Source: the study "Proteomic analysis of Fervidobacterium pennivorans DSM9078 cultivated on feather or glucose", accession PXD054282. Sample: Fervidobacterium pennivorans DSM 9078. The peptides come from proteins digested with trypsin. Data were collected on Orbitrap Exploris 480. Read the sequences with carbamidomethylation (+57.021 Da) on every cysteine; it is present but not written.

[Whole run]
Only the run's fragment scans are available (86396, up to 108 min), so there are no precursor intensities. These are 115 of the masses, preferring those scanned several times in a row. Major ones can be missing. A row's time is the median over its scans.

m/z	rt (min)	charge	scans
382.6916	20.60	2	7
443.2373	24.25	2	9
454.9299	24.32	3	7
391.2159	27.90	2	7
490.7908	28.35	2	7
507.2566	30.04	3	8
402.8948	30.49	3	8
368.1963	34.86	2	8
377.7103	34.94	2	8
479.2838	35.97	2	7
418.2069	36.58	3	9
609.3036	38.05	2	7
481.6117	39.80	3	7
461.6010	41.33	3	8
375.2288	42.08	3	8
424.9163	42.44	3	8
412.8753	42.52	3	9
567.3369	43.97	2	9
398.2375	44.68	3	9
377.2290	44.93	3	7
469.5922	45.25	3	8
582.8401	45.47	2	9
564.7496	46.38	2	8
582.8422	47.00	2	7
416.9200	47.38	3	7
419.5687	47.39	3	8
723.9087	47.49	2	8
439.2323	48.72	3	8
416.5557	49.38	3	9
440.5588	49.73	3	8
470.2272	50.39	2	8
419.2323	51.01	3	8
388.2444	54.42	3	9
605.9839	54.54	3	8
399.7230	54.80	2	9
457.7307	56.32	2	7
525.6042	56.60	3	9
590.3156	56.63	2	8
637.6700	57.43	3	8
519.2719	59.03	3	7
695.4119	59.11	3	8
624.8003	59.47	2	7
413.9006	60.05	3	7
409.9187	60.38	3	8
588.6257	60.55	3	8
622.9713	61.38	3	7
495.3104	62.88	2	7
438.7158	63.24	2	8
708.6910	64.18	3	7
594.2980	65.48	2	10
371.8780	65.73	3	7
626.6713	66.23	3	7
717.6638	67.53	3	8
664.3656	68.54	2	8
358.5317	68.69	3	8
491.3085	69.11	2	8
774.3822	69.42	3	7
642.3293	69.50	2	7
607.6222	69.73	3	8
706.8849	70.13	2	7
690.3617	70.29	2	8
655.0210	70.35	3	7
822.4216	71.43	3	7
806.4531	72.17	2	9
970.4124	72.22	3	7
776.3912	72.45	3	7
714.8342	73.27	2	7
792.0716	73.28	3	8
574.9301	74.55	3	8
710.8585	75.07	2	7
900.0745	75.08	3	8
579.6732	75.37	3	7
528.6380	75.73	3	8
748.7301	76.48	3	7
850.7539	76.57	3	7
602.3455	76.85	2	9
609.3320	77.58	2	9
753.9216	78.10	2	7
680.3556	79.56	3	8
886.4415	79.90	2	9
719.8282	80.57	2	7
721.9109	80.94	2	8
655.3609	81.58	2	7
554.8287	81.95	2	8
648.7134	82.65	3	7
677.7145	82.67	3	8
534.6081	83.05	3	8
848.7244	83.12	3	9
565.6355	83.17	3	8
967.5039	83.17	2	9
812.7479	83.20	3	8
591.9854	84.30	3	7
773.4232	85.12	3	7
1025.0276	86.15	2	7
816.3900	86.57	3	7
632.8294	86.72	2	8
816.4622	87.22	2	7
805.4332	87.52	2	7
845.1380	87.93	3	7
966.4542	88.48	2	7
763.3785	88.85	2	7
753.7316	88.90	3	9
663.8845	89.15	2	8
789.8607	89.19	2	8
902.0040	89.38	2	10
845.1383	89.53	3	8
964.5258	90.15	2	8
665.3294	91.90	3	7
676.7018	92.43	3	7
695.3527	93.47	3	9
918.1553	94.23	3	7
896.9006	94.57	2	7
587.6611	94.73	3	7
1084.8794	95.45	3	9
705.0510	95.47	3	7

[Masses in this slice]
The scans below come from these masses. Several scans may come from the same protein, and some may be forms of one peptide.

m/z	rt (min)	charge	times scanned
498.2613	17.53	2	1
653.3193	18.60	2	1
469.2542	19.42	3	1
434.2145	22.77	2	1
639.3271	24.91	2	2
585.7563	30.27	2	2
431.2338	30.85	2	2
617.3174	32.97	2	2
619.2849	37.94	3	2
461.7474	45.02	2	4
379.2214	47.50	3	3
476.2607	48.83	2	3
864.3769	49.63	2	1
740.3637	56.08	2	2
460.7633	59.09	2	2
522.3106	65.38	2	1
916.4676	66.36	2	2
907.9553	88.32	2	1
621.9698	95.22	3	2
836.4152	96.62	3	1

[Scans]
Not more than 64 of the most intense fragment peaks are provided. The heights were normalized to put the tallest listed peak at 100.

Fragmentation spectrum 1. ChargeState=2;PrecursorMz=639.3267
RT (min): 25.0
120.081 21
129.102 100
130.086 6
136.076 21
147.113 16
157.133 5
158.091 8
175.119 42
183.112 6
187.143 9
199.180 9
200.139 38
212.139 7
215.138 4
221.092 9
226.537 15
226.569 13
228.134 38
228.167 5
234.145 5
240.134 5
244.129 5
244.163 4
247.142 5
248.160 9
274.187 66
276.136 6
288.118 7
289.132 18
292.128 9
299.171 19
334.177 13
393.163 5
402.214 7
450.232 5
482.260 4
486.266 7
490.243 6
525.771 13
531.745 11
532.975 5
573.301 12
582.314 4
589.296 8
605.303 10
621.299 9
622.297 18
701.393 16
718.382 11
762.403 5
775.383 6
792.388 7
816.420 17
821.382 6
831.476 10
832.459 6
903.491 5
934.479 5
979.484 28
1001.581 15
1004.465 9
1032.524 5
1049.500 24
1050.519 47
Proposed peptides:
* NLAYDKSPDVR, 0.99
Protein: Oligoendopeptidase, pepF/M3 family (Ferpe_1906, H9UEL2)
Fragment assignments: {"immonium Y": 136.076, "y1-NH3+": 158.091, "y1+": 175.119, "a2+": 200.139, "b2+": 228.134, "int. DK": 244.129, "y2+": 274.187, "b3+": 299.171, "y4+": 486.266, "y8++": 490.243, "y5+": 573.301, "y6+": 701.393, "b7+": 792.388, "y7+": 816.420, "y8+": 979.484, "b9+": 1004.465, "y9+": 1050.519}

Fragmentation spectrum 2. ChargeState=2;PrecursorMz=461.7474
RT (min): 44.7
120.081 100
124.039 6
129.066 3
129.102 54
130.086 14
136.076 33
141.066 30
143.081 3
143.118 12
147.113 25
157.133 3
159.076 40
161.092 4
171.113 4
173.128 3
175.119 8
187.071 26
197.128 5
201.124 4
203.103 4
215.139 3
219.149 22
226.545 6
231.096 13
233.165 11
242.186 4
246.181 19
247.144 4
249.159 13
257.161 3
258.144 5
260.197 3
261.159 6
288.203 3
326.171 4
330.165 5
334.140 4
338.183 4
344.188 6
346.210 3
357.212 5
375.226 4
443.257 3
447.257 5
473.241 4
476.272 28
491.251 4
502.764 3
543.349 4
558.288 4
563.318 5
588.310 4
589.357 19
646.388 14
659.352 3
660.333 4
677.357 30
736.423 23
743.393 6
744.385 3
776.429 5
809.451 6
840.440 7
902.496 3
Proposed peptides:
* GEFLTEVK, 0.99
Protein: Oligoendopeptidase, pepF/M3 family (Ferpe_1906, H9UEL2)
Fragment assignments: {"immonium F": 120.081, "y1-H2O+": 129.102, "y1-NH3+": 130.086, "y1+": 147.113, "a2+": 159.076, "b2+": 187.071, "int. LT-H2O": 197.128, "int. TE-CO": 203.103, "int. LT": 215.139, "int. TE": 231.096, "int. FL-CO": 233.165, "y2+": 246.181, "int. FL": 261.159, "int. TEV": 330.165, "b3+": 334.140, "y3-H2O+": 357.212, "y3+": 375.226, "y4+": 476.272, "int. EFLT": 491.251, "y5+": 589.357, "y6+": 736.423}

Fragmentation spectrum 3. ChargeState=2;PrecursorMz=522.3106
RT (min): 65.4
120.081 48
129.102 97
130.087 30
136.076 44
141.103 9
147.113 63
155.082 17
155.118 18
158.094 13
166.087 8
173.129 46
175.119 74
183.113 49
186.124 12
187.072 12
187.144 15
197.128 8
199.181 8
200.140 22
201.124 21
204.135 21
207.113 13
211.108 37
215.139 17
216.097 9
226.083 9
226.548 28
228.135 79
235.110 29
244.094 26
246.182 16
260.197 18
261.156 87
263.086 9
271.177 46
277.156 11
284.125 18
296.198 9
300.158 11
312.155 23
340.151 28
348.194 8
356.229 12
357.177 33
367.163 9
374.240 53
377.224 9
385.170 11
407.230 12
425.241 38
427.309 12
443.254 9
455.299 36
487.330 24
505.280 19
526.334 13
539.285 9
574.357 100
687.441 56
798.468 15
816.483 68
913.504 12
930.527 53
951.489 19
Proposed peptides:
* LNELSLLGGK, 0.99
Protein: Oligoendopeptidase, pepF/M3 family (Ferpe_1906, H9UEL2)
Fragment assignments: {"y1-H2O+": 129.102, "y1-NH3+": 130.087, "y1+": 147.113, "int. LS-CO": 173.129, "int. LS-H2O": 183.113, "y2-H2O+": 186.124, "a2+": 200.140, "int. LS": 201.124, "y2+": 204.135, "b2-NH3+": 211.108, "int. NE-CO": 216.097, "int. NE-H2O": 226.083, "b2+": 228.135, "int. NE": 244.094, "y3+": 261.156, "b3-NH3+": 340.151, "y4-H2O+": 356.229, "b3+": 357.177, "y4+": 374.240, "int. ELSL": 443.254, "y5+": 487.330, "b5-H2O+": 539.285, "y6+": 574.357, "y7+": 687.441, "y8-H2O+": 798.468, "y8+": 816.483, "y9-NH3+": 913.504, "y9+": 930.527}

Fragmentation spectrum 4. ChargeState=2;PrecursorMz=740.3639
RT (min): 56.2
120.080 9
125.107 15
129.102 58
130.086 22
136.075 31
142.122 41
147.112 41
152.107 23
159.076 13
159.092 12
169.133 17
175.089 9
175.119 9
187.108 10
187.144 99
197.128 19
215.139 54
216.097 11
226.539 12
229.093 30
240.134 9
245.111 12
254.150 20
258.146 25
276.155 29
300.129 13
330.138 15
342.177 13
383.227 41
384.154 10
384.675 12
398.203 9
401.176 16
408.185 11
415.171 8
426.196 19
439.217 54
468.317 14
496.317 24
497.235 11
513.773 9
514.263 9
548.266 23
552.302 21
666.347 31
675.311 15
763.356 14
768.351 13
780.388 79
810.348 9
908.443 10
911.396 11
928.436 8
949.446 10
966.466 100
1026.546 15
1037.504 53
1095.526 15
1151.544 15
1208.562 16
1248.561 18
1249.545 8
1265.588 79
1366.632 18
Proposed peptides:
* LTGGNAWNNLYEK, 0.99
Protein: Oligoendopeptidase, pepF/M3 family (Ferpe_1906, H9UEL2)
Fragment assignments: {"y1-H2O+": 129.102, "y1-NH3+": 130.086, "immonium Y": 136.075, "y1+": 147.112, "int. TG": 159.076, "immonium W": 159.092, "a2+": 187.144, "b2-H2O+": 197.128, "b2+": 215.139, "int. TGG": 216.097, "int. NN": 229.093, "b3-H2O+": 254.150, "y2-H2O+": 258.146, "y2+": 276.155, "int. GGNA": 300.129, "int. TGGN": 330.138, "int. NNL": 342.177, "int. WNN": 415.171, "b5-NH3+": 426.196, "y3+": 439.217, "b6-NH3+": 497.235, "b6+": 514.263, "y4+": 552.302, "y5+": 666.347, "y12-NH3++": 675.311, "y6-NH3+": 763.356, "y6+": 780.388, "b9-NH3+": 911.396, "y7-NH3+": 949.446, "y7+": 966.466, "y8+": 1037.504, "y9+": 1151.544, "y10+": 1208.562, "y11-NH3+": 1248.561, "y11+": 1265.588, "y12+": 1366.632}

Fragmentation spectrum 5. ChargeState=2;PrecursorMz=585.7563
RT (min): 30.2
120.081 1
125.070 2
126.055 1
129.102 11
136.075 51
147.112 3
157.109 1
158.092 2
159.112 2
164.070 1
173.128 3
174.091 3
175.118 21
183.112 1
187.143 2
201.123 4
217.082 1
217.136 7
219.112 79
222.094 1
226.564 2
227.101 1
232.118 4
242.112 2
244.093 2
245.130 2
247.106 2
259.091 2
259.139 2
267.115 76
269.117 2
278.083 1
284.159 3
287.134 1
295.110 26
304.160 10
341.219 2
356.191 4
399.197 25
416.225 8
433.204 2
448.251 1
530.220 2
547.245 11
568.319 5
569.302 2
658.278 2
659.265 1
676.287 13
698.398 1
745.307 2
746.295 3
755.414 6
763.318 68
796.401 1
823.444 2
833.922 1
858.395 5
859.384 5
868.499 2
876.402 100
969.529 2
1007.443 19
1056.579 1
Proposed peptides:
* YMLSENEER, 0.99
Protein: Oligoendopeptidase, pepF/M3 family (Ferpe_1906, H9UEL2)
Fragment assignments: {"immonium Y": 136.075, "y1-H2O+": 157.109, "y1-NH3+": 158.092, "int. LS-CO": 173.128, "y1+": 175.118, "int. LS-H2O": 183.112, "int. LS": 201.123, "int. SE": 217.082, "int. ML-CO": 217.136, "int. EN": 244.093, "int. ML": 245.130, "int. EE": 259.091, "a2+": 267.115, "y2-NH3+": 287.134, "b2+": 295.110, "y2+": 304.160, "y3+": 433.204, "y4-NH3+": 530.220, "y4+": 547.245, "y5-H2O+": 658.278, "y5-NH3+": 659.265, "y5+": 676.287, "y6-H2O+": 745.307, "y6-NH3+": 746.295, "y6+": 763.318, "y7-H2O+": 858.395, "y7-NH3+": 859.384, "y7+": 876.402, "y8+": 1007.443}

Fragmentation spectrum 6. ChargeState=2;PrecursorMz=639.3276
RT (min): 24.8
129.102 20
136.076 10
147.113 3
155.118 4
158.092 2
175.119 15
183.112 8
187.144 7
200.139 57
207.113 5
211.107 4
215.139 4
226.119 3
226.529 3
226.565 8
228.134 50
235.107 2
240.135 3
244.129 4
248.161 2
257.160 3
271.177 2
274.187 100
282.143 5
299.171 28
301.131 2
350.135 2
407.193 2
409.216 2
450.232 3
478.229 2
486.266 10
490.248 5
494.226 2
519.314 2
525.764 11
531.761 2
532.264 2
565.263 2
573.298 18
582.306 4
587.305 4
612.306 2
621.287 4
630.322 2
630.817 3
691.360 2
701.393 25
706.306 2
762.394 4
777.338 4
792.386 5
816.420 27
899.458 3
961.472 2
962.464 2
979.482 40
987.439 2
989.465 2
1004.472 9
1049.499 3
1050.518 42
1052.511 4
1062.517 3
Same precursor as scan 1 and at about the same time. The peaks in common include that scan's y2+, y4+, y5+, y6+, y7+, y8+, y8++ and y9+.
Proposed peptides:
* NLAYDKSPDVR, 0.99
Protein: Oligoendopeptidase, pepF/M3 family (Ferpe_1906, H9UEL2)
Fragment assignments: {"immonium Y": 136.076, "y1-NH3+": 158.092, "y1+": 175.119, "a2+": 200.139, "int. AY-CO": 207.113, "b2-NH3+": 211.107, "b2+": 228.134, "int. AY": 235.107, "int. DK": 244.129, "y2-NH3+": 257.160, "a3+": 271.177, "y2+": 274.187, "b3-NH3+": 282.143, "b3+": 299.171, "int. AYD": 350.135, "int. YDK": 407.193, "int. AYDK": 478.229, "y4+": 486.266, "y8++": 490.248, "b9-NH3++": 494.226, "y9++": 525.764, "y5+": 573.298, "y10++": 582.306, "p-H2O++": 630.322, "p-NH3++": 630.817, "y6+": 701.393, "b7+": 792.386, "y7+": 816.420, "y8-H2O+": 961.472, "y8-NH3+": 962.464, "y8+": 979.482, "b9-NH3+": 987.439, "b9+": 1004.472, "y9+": 1050.518}

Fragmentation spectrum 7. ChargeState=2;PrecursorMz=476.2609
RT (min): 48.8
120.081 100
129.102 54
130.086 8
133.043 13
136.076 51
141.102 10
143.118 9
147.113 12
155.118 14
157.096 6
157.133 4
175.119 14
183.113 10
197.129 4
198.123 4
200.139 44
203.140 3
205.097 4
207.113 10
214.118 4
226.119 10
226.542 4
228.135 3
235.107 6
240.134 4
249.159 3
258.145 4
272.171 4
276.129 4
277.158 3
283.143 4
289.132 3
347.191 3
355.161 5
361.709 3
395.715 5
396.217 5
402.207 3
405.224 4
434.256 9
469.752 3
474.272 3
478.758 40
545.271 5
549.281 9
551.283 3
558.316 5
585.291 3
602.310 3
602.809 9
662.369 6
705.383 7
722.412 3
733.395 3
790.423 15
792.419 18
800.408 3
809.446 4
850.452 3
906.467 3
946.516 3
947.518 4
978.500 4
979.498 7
Proposed peptides: no peptide assigned

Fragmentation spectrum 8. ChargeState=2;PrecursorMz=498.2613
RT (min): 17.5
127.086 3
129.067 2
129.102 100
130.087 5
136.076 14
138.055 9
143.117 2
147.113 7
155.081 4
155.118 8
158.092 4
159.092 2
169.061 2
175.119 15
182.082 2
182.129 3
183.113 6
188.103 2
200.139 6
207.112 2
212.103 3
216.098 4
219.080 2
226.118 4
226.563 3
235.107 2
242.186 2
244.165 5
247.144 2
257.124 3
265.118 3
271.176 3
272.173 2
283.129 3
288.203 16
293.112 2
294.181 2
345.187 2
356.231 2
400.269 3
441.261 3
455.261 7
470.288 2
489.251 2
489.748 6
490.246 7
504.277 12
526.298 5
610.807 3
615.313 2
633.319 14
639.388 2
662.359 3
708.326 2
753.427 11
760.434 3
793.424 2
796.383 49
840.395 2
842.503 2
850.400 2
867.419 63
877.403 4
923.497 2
Proposed peptides:
* KAYESELR, 0.99
Protein: Oligoendopeptidase, pepF/M3 family (Ferpe_1906, H9UEL2)
Fragment assignments: {"immonium Y": 136.076, "y1-NH3+": 158.092, "y1+": 175.119, "b2-H2O+": 182.129, "b2-NH3+": 183.113, "b2+": 200.139, "int. AY-CO": 207.112, "int. AY": 235.107, "int. YE-CO": 265.118, "y2-NH3+": 271.176, "y2+": 288.203, "int. YE": 293.112, "p-H2O++": 489.251, "p-NH3++": 489.748, "p-NH3++ M+1": 490.246, "y4+": 504.277, "y5-H2O+": 615.313, "y5+": 633.319, "b6+": 708.326, "y6+": 796.383, "y7-NH3+": 850.400, "y7+": 867.419}

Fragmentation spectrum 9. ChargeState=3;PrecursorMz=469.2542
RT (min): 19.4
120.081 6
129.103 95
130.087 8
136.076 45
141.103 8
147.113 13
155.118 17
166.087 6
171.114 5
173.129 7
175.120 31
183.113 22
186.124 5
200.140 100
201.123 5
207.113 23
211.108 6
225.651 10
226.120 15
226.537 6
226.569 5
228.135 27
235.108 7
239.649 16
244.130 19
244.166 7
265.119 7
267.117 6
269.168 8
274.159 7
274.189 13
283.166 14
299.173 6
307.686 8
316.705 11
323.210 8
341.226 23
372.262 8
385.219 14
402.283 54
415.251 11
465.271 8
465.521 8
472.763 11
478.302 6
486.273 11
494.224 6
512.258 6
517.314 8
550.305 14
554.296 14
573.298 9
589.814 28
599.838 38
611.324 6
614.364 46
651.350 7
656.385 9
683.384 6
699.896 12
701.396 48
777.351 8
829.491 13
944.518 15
Against scan 6, the neutral mass is about 128.10 Da heavier. The peaks in common include that scan's b2+ and b3+. Shifted by that mass: that scan's y2+ to 402.283 (y3+ here), y4+ to 614.364 (y5+ here), y5+ to 701.396 (y6+ here), y6+ to 829.491 (y7+ here), y7+ to 944.518 (y8+ here).
Proposed peptides:
* NLAYDKSPDVRK, 0.99
Protein: Oligoendopeptidase, pepF/M3 family (Ferpe_1906, H9UEL2)
Fragment assignments: {"y1-H2O+": 129.103, "y1-NH3+": 130.087, "immonium Y": 136.076, "y1+": 147.113, "a2+": 200.140, "int. AY-CO": 207.113, "b2-NH3+": 211.108, "b2+": 228.135, "int. AY": 235.108, "int. DK": 244.130, "b3+": 299.173, "y5++": 307.686, "y3+": 402.283, "y7++": 415.251, "y8++": 472.763, "b9-NH3++": 494.224, "y4+": 517.314, "y9++": 554.296, "y10++": 589.814, "y5+": 614.364, "y6-H2O+": 683.384, "y6+": 701.396, "y7+": 829.491, "y8+": 944.518}

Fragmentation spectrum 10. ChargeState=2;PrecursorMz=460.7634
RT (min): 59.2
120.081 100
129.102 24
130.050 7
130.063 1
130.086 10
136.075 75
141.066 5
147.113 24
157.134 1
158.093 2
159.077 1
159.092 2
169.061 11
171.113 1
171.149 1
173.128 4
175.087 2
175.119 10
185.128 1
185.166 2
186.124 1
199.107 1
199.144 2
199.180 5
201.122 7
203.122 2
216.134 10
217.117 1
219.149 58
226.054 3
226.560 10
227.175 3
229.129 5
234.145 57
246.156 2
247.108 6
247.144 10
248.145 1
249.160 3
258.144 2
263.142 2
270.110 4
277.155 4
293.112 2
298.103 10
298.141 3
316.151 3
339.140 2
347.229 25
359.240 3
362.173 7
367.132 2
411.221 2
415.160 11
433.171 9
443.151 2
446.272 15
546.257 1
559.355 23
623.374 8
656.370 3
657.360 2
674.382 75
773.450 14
Proposed peptides:
* FVDLSIAR, 0.99
Protein: Oligoendopeptidase, pepF/M3 family (Ferpe_1906, H9UEL2)
Fragment assignments: {"immonium F": 120.081, "int. IA-CO": 157.134, "y1-NH3+": 158.093, "int. LS-CO": 173.128, "y1+": 175.119, "int. IA": 185.128, "int. LS": 201.122, "a2+": 219.149, "y2+": 246.156, "b2+": 247.144, "int. DLS-H2O": 298.141, "int. DLS": 316.151, "y3+": 359.240, "b3+": 362.173, "y4+": 446.272, "y5+": 559.355, "y6-H2O+": 656.370, "b6-H2O+": 657.360, "y6+": 674.382, "y7+": 773.450}

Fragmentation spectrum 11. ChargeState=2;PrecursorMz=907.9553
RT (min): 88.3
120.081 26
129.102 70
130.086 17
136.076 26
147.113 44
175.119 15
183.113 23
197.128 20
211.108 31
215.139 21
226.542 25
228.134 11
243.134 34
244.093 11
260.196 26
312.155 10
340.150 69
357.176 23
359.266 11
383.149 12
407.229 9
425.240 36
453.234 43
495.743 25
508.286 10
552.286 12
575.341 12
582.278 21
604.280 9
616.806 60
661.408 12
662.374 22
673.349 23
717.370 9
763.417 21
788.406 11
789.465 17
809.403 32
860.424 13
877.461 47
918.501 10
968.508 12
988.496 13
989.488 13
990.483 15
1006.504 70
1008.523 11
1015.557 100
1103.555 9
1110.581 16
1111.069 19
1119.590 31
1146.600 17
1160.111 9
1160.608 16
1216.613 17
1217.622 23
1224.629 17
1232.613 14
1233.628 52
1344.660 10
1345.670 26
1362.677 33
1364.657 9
Proposed peptides:
* (-17.03)-QVEIENLENTSSEVIK, 0.99
Protein: Oligoendopeptidase, pepF/M3 family (Ferpe_1906, H9UEL2)
Fragment assignments: {"y1-H2O+": 129.102, "y1-NH3+": 130.086, "y1+": 147.113, "a2+": 183.113, "b2+": 211.108, "int. EI-CO": 215.139, "int. NL": 228.134, "int. EI": 243.134, "int. EN": 244.093, "y2+": 260.196, "a3+": 312.155, "b3+": 340.150, "int. IEN": 357.176, "y3+": 359.266, "a4+": 425.240, "b4+": 453.234, "y5+": 575.341, "b5+": 582.278, "y6+": 662.374, "y7+": 763.417, "b7+": 809.403, "y8+": 877.461, "y9-H2O+": 988.496, "y9+": 1006.504, "y10+": 1119.590, "y11-NH3+": 1216.613, "y11-NH3+ M+1": 1217.622, "y11+": 1233.628, "y12-H2O+": 1344.660, "y12+": 1362.677}

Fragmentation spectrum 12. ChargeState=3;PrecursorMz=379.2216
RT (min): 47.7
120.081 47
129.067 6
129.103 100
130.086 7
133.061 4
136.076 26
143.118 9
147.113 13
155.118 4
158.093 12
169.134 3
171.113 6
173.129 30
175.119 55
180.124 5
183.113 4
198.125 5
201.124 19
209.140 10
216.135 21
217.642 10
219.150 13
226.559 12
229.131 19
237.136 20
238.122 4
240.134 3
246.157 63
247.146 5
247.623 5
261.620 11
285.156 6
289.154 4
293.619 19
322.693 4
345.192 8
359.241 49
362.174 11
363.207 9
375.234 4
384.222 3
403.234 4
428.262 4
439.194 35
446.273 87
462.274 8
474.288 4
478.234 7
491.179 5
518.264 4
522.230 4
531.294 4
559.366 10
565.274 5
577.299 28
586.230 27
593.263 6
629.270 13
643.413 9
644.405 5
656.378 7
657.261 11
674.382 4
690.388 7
Relative to scan 10, the neutral mass is about 215.13 Da heavier. The peaks in common include scan 10's y1+, y2+, y3+, y4+, y5+ and y6+. Moved by the same mass: that scan's b2+ to 462.274 (b4+ here), b3+ to 577.299 (b5+ here).
Proposed peptides:
* SKFVDLSIAR, 0.99
Protein: Oligoendopeptidase, pepF/M3 family (Ferpe_1906, H9UEL2)
Fragment assignments: {"immonium F": 120.081, "y1-NH3+": 158.093, "int. LS-CO": 173.129, "y1+": 175.119, "y3++": 180.124, "int. LS-H2O": 183.113, "b2-H2O+": 198.125, "int. LS": 201.124, "b2+": 216.135, "int. FV-CO": 219.150, "y2-NH3+": 229.131, "y2+": 246.157, "int. FV": 247.146, "b5++": 289.154, "b3-H2O+": 345.192, "y3+": 359.241, "int. FVD": 362.174, "b3+": 363.207, "y4-H2O+": 428.262, "y4+": 446.273, "b4+": 462.274, "y5+": 559.366, "b5+": 577.299, "y6-H2O+": 656.378, "y6+": 674.382, "b6+": 690.388}

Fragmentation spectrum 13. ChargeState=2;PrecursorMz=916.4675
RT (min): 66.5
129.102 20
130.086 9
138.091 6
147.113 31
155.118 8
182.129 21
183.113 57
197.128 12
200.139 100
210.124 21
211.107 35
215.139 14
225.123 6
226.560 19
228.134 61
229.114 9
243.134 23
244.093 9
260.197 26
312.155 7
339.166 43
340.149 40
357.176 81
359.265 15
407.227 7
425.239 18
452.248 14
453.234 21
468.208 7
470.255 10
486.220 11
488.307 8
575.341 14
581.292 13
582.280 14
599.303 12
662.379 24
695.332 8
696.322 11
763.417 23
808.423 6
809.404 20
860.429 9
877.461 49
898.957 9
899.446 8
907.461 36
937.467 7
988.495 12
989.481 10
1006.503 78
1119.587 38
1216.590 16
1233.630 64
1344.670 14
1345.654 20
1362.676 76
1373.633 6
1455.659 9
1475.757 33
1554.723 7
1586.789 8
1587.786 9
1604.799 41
Compared with scan 11, the neutral mass is about 17.02 Da heavier. Shared peaks include scan 11's y3+, y5+, y7+, y8+, y9+, y10+, y11+ and y12+. Shifted by that mass: scan 11's b2+ to 228.134, b3+ to 357.176, b5+ to 599.303.
Proposed peptides:
* QVEIENLENTSSEVIK, 0.99
Protein: Oligoendopeptidase, pepF/M3 family (Ferpe_1906, H9UEL2)
Fragment assignments: {"y1-H2O+": 129.102, "y1-NH3+": 130.086, "y1+": 147.113, "a2+": 200.139, "b2-H2O+": 210.124, "b2-NH3+": 211.107, "int. EI-CO": 215.139, "int. EI-H2O": 225.123, "b2+": 228.134, "int. EI": 243.134, "int. EN": 244.093, "y2+": 260.197, "b3-H2O+": 339.166, "b3-NH3+": 340.149, "b3+": 357.176, "y3+": 359.265, "b4-H2O+": 452.248, "b4-NH3+": 453.234, "int. EIEN": 486.220, "y4+": 488.307, "y5+": 575.341, "b5-H2O+": 581.292, "b5-NH3+": 582.280, "b5+": 599.303, "b6-H2O+": 695.332, "b6-NH3+": 696.322, "y7+": 763.417, "b7-H2O+": 808.423, "b7-NH3+": 809.404, "y8-NH3+": 860.429, "y8+": 877.461, "p-H2O++": 907.461, "b8-H2O+": 937.467, "y9-H2O+": 988.495, "y9-NH3+": 989.481, "y9+": 1006.503, "y10+": 1119.587, "y11+": 1233.630, "y12-H2O+": 1344.670, "y12-NH3+": 1345.654, "y12+": 1362.676, "b13-H2O+": 1455.659, "y13+": 1475.757, "b14-H2O+": 1554.723, "y14-H2O+": 1586.789, "y14-NH3+": 1587.786, "y14+": 1604.799}

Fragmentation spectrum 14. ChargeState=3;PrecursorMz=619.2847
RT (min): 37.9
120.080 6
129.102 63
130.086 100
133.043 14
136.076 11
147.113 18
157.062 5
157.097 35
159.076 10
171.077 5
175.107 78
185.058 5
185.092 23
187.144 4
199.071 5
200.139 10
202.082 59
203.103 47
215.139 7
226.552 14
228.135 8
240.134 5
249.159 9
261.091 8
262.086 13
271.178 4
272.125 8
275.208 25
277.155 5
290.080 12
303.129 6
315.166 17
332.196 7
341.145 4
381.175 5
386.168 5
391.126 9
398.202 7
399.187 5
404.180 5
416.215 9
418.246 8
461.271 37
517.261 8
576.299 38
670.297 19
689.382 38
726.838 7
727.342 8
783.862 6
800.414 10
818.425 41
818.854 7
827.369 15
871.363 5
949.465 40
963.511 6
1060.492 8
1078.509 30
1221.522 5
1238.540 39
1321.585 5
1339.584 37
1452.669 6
Proposed peptides:
* TTSNLTCEMEIDGEKK, 0.99
Protein: Oligoendopeptidase, pepF/M3 family (Ferpe_1906, H9UEL2)
Fragment assignments: {"y1-H2O+": 129.102, "y1-NH3+": 130.086, "immonium C(cam)": 133.043, "y1+": 147.113, "a2+": 175.107, "b2-H2O+": 185.092, "int. LT-CO": 187.144, "int. NL-CO": 200.139, "int. SN": 202.082, "b2+": 203.103, "int. LT": 215.139, "int. NL": 228.135, "int. EM": 261.091, "int. TC": 262.086, "b3-H2O+": 272.125, "y2+": 275.208, "int. CE": 290.080, "int. TSN": 303.129, "int. SNL": 315.166, "b4-H2O+": 386.168, "int. TCE": 391.126, "b4+": 404.180, "int. TSNL": 416.215, "y4+": 461.271, "b5+": 517.261, "y5+": 576.299, "y11++": 670.297, "y6+": 689.382, "y12++": 726.838, "y12++ M+1": 727.342, "y13++": 783.862, "y7-H2O+": 800.414, "y7+": 818.425, "y14++": 827.369, "y8+": 949.465, "y9-H2O+": 1060.492, "y9+": 1078.509, "y10-NH3+": 1221.522, "y10+": 1238.540, "y11-H2O+": 1321.585, "y11+": 1339.584, "y12+": 1452.669}

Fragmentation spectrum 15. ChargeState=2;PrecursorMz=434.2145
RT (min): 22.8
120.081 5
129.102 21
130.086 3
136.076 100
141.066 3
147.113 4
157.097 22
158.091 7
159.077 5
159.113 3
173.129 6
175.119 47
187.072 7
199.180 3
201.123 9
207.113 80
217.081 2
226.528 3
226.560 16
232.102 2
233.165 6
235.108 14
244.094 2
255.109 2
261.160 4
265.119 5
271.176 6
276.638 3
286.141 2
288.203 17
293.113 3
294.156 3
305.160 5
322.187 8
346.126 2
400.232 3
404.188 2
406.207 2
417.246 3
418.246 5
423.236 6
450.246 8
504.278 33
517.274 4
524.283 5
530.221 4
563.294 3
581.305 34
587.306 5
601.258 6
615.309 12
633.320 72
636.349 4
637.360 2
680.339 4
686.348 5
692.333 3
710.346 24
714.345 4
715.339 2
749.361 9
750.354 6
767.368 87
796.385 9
Compared with scan 8, the neutral mass is about 128.09 Da lighter. Recurring here: that scan's y1+, y2+, y4+, y5+ and y6+.
Proposed peptides:
* AYESELR, 0.99
Protein: Oligoendopeptidase, pepF/M3 family (Ferpe_1906, H9UEL2)
Fragment assignments: {"immonium Y": 136.076, "y1-NH3+": 158.091, "y1+": 175.119, "a2+": 207.113, "int. ES": 217.081, "b2+": 235.108, "int. YE-CO": 265.119, "y2-NH3+": 271.176, "y2+": 288.203, "int. YE": 293.113, "int. ESE": 346.126, "y3+": 417.246, "y4+": 504.278, "y5-H2O+": 615.309, "y5+": 633.320, "y6+": 796.385}
Probably mixed in: VGEGTTFR [z=2] - b2+ 157.097, b3+ 286.141, y2+ 322.187, y3+ 423.236, y4+ 524.283, y5+ 581.305, y6+ 710.346, y7+ 767.368

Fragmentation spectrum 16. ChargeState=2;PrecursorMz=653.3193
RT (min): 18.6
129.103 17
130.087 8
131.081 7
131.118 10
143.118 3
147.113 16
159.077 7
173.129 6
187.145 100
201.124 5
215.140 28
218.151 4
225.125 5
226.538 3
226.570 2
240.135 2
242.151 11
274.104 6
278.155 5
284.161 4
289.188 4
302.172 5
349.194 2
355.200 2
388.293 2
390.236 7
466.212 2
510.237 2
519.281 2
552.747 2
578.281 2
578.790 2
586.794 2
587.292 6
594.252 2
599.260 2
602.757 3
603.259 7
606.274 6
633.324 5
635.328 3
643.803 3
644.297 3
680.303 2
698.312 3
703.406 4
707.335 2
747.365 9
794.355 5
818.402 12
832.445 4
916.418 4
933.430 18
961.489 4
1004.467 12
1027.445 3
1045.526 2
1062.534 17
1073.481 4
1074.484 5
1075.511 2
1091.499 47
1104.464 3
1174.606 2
Proposed peptides:
* TLSADANNETAAK, 0.99
Protein: Oligoendopeptidase, pepF/M3 family (Ferpe_1906, H9UEL2)
Fragment assignments: {"y1-H2O+": 129.103, "y1-NH3+": 130.087, "int. SA-CO": 131.081, "y1+": 147.113, "int. SA": 159.077, "a2+": 187.145, "y2-NH3+": 201.124, "b2+": 215.140, "y2+": 218.151, "int. SAD": 274.104, "b3-H2O+": 284.161, "y3+": 289.188, "b3+": 302.172, "b4-H2O+": 355.200, "y4+": 390.236, "y5+": 519.281, "y6+": 633.324, "y7+": 747.365, "y8+": 818.402, "y9+": 933.430, "y10+": 1004.467, "y11-H2O+": 1073.481, "y11+": 1091.499}

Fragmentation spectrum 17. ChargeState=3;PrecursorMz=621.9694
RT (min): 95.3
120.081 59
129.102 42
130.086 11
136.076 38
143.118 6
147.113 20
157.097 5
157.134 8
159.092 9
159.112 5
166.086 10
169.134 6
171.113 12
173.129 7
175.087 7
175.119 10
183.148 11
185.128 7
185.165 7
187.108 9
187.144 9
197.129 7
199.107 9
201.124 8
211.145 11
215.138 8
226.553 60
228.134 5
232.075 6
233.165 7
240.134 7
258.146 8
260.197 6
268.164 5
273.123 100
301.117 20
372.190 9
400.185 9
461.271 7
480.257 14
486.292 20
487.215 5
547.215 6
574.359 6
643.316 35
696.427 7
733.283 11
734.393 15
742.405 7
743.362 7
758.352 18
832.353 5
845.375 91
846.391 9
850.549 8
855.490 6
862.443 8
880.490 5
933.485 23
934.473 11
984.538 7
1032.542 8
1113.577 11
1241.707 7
Proposed peptides:
* ACESVADVVAQCLNSIK, 0.90
Protein: Oligoendopeptidase, pepF/M3 family (Ferpe_1906, H9UEL2)
Fragment assignments: {"y1-H2O+": 129.102, "y1-NH3+": 130.086, "y1+": 147.113, "b2+": 232.075, "y2+": 260.197, "y4+": 461.271, "b5+": 547.215, "y5+": 574.359, "b7+": 733.283, "y6+": 734.393, "b8+": 832.353, "y7+": 862.443, "y8+": 933.485, "y9+": 1032.542}

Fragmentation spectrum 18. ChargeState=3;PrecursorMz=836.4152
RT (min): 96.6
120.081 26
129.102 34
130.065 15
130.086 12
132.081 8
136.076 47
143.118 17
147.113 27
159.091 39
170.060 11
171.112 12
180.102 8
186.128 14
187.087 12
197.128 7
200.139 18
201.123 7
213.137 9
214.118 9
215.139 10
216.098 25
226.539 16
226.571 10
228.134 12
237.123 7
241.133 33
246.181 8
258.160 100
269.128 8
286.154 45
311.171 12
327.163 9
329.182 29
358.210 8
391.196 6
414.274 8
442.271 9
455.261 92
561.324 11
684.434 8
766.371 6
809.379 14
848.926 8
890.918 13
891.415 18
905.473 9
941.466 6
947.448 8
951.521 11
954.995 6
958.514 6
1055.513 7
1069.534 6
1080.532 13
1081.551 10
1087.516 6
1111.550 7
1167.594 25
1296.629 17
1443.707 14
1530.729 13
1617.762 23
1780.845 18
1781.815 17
Proposed peptides:
* WVLTNIYSSFESEDFKSDLVK, 0.99
Protein: Oligoendopeptidase, pepF/M3 family (Ferpe_1906, H9UEL2)
Fragment assignments: {"immonium F": 120.081, "y1-H2O+": 129.102, "y1-NH3+": 130.086, "immonium Y": 136.076, "y1+": 147.113, "immonium W": 159.091, "int. LT-H2O": 197.128, "int. NI-CO": 200.139, "int. LT": 215.139, "int. TN": 216.098, "int. NI": 228.134, "y2+": 246.181, "a2+": 258.160, "b2+": 286.154, "int. LTN-H2O": 311.171, "int. LTN": 329.182, "int. NIY": 391.196, "y5+": 561.324, "y14++": 809.379, "y15++": 890.918, "y15++ M+1": 891.415, "y8+": 951.521, "y19++": 1111.550, "y10+": 1167.594, "y11+": 1296.629, "y12+": 1443.707, "y13+": 1530.729, "y14+": 1617.762}

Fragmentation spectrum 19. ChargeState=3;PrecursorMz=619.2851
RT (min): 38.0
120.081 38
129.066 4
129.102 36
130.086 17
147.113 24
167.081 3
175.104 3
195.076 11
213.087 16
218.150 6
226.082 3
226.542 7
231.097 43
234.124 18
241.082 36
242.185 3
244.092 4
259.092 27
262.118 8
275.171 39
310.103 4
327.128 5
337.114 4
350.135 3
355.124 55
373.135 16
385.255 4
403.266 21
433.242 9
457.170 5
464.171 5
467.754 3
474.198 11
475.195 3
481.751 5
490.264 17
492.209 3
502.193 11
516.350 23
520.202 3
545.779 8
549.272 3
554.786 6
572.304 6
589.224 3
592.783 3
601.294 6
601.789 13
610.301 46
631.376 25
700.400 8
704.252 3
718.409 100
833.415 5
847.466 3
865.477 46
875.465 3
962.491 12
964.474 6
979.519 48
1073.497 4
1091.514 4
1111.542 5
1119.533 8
Proposed peptides:
* TTSNLTCEMEIDGEKK, 0.60
Protein: Oligoendopeptidase, pepF/M3 family (Ferpe_1906, H9UEL2), if the peptide is right
Fragment assignments: {"y1-H2O+": 129.102, "y1-NH3+": 130.086, "y1+": 147.113, "a2+": 175.104, "b6-NH3+": 601.294}

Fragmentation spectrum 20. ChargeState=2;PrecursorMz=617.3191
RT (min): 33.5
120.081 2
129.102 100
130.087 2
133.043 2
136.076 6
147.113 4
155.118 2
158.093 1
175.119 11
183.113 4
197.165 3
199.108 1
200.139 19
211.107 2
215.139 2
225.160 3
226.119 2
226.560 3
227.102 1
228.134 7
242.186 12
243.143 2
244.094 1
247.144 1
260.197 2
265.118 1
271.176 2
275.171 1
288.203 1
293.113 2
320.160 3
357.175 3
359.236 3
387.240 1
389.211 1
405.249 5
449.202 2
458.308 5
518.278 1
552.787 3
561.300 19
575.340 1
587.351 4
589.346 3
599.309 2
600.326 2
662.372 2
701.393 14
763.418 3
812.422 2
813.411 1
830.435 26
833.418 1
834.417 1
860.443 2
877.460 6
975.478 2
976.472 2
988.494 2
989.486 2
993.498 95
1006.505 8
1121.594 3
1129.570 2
Compared with scan 13, the neutral mass is about 598.30 Da lighter. Recurring here: scan 13's y1+, y2+, y5+, y7+, y8+ and y9+.
Proposed peptides:
* NLENTSSEVIK, 0.90
Protein: Oligoendopeptidase, pepF/M3 family (Ferpe_1906, H9UEL2)
Fragment assignments: {"y1-H2O+": 129.102, "y1-NH3+": 130.087, "y1+": 147.113, "a2+": 200.139, "b2-NH3+": 211.107, "b2+": 228.134, "y2-H2O+": 242.186, "y2+": 260.197, "b3+": 357.175, "y5+": 575.340, "y6+": 662.372, "y7+": 763.418, "y8-NH3+": 860.443, "y8+": 877.460, "y9-H2O+": 988.494, "y9-NH3+": 989.486, "y9+": 1006.505}

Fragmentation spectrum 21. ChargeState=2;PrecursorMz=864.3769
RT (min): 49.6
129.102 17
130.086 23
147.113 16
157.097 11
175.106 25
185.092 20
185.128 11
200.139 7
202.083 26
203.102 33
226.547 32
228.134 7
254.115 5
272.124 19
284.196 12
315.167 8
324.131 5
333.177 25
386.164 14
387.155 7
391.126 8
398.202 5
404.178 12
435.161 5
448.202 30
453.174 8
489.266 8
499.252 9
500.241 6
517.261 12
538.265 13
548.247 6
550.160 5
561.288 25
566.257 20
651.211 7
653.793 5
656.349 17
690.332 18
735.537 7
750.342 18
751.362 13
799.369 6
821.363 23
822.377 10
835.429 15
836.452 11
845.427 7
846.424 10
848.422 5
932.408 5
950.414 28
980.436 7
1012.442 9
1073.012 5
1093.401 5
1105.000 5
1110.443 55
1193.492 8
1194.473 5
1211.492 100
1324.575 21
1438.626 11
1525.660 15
Against scan 14, the neutral mass is about 128.09 Da lighter. Recurring here: scan 14's b2+, b4+, b5+ and y1+. Moved by the same mass: scan 14's y4+ to 333.177 (y3+ here), y5+ to 448.202 (y4+ here), y6+ to 561.288 (y5+ here), y7+ to 690.332 (y6+ here), y8+ to 821.363 (y7+ here).
Proposed peptides:
* TTSNLTCEMEIDGEK, 0.99
Protein: Oligoendopeptidase, pepF/M3 family (Ferpe_1906, H9UEL2)
Fragment assignments: {"y1-H2O+": 129.102, "y1-NH3+": 130.086, "y1+": 147.113, "a2+": 175.106, "b2-H2O+": 185.092, "int. NL-CO": 200.139, "int. SN": 202.083, "b2+": 203.102, "int. NL": 228.134, "b3-H2O+": 272.124, "y3-H2O+": 315.167, "y3+": 333.177, "b4-H2O+": 386.164, "b4-NH3+": 387.155, "int. TCE": 391.126, "b4+": 404.178, "y4+": 448.202, "a5+": 489.266, "b5-H2O+": 499.252, "b5+": 517.261, "int. CEME": 550.160, "y5+": 561.288, "y11-H2O++": 653.793, "y6+": 690.332, "y7+": 821.363, "y8-H2O+": 932.408, "y8+": 950.414, "y9+": 1110.443, "y10-H2O+": 1193.492, "y10-NH3+": 1194.473, "y10+": 1211.492, "y11+": 1324.575, "y12+": 1438.626, "y13+": 1525.660}

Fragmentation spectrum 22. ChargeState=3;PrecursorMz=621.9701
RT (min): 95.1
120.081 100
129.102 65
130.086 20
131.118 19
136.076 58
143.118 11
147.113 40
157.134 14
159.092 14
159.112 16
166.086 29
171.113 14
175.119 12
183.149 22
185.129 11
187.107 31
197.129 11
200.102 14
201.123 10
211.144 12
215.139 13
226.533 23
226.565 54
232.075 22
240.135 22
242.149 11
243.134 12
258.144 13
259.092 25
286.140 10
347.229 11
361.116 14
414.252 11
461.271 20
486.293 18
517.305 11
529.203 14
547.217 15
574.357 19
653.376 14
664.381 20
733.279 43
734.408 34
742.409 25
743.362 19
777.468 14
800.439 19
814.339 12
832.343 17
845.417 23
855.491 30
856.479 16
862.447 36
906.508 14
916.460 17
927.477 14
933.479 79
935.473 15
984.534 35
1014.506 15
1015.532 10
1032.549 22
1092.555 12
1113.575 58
Same precursor as scan 17 and at about the same time. The peaks in common include that scan's b7+, b8+, y1+, y4+, y5+, y7+, y8+ and y9+.
Proposed peptides:
* ACESVADVVAQCLNSIK, 0.99
Protein: Oligoendopeptidase, pepF/M3 family (Ferpe_1906, H9UEL2)
Fragment assignments: {"y1-H2O+": 129.102, "y1-NH3+": 130.086, "y1+": 147.113, "b2+": 232.075, "int. SVA-H2O": 240.135, "int. SVA": 258.144, "int. VAD": 286.140, "y3+": 347.229, "b3+": 361.116, "y4+": 461.271, "b5-H2O+": 529.203, "b5+": 547.217, "y5+": 574.357, "b7+": 733.279, "b8-H2O+": 814.339, "b8+": 832.343, "y7-NH3+": 845.417, "y7+": 862.447, "y8-NH3+": 916.460, "y8+": 933.479, "y9-NH3+": 1015.532, "y9+": 1032.549}

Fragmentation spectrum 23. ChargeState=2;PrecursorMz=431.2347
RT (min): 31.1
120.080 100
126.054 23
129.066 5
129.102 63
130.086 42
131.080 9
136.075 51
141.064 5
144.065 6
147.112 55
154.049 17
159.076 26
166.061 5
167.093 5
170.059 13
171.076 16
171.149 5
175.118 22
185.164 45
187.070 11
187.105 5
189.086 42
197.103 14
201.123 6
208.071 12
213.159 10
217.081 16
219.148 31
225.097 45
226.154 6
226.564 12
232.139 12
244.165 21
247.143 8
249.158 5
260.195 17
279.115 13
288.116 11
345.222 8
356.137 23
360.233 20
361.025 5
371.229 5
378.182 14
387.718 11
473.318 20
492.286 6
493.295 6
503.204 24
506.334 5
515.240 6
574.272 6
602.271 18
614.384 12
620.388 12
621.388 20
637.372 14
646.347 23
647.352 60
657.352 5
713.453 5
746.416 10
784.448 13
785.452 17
Proposed peptides:
* SHMFVIK, 0.99
Protein: Oligoendopeptidase, pepF/M3 family (Ferpe_1906, H9UEL2)
Fragment assignments: {"immonium F": 120.080, "y1-H2O+": 129.102, "y1-NH3+": 130.086, "y1+": 147.112, "a2+": 197.103, "b2+": 225.097, "y2+": 260.195, "b3+": 356.137, "int. MFV": 378.182, "y6++": 387.718, "b4+": 503.204, "y4+": 506.334, "int. HMFV": 515.240, "b5+": 602.271, "y5+": 637.372}

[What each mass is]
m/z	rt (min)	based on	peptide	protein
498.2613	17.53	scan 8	KAYESELR	Oligoendopeptidase, pepF/M3 family (H9UEL2)
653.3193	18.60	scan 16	TLSADANNETAAK	Oligoendopeptidase, pepF/M3 family (H9UEL2)
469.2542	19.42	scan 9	NLAYDKSPDVRK	Oligoendopeptidase, pepF/M3 family (H9UEL2)
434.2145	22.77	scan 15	AYESELR	Oligoendopeptidase, pepF/M3 family (H9UEL2)
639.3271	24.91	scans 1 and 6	NLAYDKSPDVR	Oligoendopeptidase, pepF/M3 family (H9UEL2)
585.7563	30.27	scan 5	YMLSENEER	Oligoendopeptidase, pepF/M3 family (H9UEL2)
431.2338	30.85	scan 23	SHMFVIK	Oligoendopeptidase, pepF/M3 family (H9UEL2)
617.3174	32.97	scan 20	NLENTSSEVIK	Oligoendopeptidase, pepF/M3 family (H9UEL2)
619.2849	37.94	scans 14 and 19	TTSNLTCEMEIDGEKK	Oligoendopeptidase, pepF/M3 family (H9UEL2)
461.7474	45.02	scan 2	GEFLTEVK	Oligoendopeptidase, pepF/M3 family (H9UEL2)
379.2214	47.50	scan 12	SKFVDLSIAR	Oligoendopeptidase, pepF/M3 family (H9UEL2)
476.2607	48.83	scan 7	unlabelled	-
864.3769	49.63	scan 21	TTSNLTCEMEIDGEK	Oligoendopeptidase, pepF/M3 family (H9UEL2)
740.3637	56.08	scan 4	LTGGNAWNNLYEK	Oligoendopeptidase, pepF/M3 family (H9UEL2)
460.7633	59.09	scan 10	FVDLSIAR	Oligoendopeptidase, pepF/M3 family (H9UEL2)
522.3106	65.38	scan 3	LNELSLLGGK	Oligoendopeptidase, pepF/M3 family (H9UEL2)
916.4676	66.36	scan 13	QVEIENLENTSSEVIK	Oligoendopeptidase, pepF/M3 family (H9UEL2)
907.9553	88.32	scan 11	(-17.03)-QVEIENLENTSSEVIK	Oligoendopeptidase, pepF/M3 family (H9UEL2)
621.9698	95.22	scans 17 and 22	ACESVADVVAQCLNSIK	Oligoendopeptidase, pepF/M3 family (H9UEL2)
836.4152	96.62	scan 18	WVLTNIYSSFESEDFKSDLVK	Oligoendopeptidase, pepF/M3 family (H9UEL2)

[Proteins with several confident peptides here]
- Scans 1, 2, 3, 4, 5, 6, 8, 9, 10, 11, 12, 13, 14, 15, 16, 17, 18, 20, 21, 22 and 23: 18 peptides of Oligoendopeptidase, pepF/M3 family (Ferpe_1906, H9UEL2). These scans cover residues 3-23, 56-65, 73-85, 92-101, 110-132, 140-148, 155-183 and 192-236 of its 585 residues. Scan 19 may belong here too.